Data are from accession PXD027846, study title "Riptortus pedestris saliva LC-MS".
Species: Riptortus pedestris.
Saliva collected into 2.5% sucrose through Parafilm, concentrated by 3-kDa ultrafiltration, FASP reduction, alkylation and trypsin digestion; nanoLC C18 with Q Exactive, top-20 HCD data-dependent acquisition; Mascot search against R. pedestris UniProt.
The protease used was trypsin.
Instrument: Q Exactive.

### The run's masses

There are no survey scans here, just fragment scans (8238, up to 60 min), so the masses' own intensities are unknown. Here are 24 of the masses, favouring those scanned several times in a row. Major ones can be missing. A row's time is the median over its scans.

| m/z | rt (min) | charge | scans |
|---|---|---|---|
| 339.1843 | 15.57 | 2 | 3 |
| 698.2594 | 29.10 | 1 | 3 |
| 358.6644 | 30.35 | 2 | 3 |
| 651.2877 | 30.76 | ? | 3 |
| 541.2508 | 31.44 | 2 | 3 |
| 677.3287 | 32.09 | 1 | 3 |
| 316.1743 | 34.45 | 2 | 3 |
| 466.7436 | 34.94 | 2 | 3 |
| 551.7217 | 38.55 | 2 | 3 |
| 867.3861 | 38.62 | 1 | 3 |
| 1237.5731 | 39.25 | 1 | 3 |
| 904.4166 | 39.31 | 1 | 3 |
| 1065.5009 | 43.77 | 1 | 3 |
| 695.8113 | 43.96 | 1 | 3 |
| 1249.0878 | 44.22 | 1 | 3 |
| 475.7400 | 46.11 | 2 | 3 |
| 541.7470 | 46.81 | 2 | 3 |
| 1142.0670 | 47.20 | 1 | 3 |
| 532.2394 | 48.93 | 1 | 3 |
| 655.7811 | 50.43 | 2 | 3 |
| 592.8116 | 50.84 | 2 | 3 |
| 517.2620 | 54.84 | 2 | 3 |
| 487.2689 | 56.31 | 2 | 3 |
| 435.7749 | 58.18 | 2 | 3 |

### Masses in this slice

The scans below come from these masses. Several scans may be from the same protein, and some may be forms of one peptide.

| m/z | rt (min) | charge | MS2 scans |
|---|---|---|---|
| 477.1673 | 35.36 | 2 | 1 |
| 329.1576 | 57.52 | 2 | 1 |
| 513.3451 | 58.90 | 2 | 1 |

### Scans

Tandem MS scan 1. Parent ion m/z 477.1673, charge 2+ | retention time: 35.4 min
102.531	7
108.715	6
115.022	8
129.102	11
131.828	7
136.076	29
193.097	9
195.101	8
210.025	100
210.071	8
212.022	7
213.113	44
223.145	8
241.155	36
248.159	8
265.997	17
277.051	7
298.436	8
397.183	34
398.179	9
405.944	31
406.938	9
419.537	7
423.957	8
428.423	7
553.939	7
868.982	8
Interpretation: none found

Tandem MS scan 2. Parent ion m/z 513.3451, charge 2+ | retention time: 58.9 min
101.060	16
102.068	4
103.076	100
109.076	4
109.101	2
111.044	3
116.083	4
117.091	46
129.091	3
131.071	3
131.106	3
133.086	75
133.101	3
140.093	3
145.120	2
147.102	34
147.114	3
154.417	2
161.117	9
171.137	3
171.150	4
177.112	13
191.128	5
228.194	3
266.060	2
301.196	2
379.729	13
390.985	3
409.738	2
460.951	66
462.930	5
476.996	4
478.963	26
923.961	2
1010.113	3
Interpretation: not identified

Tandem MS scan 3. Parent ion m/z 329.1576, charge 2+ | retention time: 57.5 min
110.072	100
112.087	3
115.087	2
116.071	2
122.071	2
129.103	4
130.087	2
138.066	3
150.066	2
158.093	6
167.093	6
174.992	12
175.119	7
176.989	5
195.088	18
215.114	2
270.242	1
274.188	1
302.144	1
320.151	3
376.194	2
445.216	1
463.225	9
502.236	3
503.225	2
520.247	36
Interpretation: HGSGSGR
Probability: 98%
Peak annotations:
m/z 175.12: y(1)
m/z 376.19: y(4)
m/z 463.23: y(5)
m/z 520.25: y(6)
m/z 195.09: b(2)
m/z 158.09: y(1)-NH3
m/z 215.11: y(2)-NH3
m/z 302.14: y(3)-NH3
m/z 445.22: y(5)-H2O
m/z 502.24: y(6)-H2O
m/z 503.23: y(6)-NH3
m/z 167.09: a(2)
m/z 320.15: precursor-H2O²⁺
m/z 110.07: imm(H)
m/z 112.09: imm(R-NH3)

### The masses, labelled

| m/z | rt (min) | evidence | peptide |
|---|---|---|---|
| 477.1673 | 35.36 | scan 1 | unknown |
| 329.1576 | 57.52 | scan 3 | HGSGSGR |
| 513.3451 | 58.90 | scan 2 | unknown |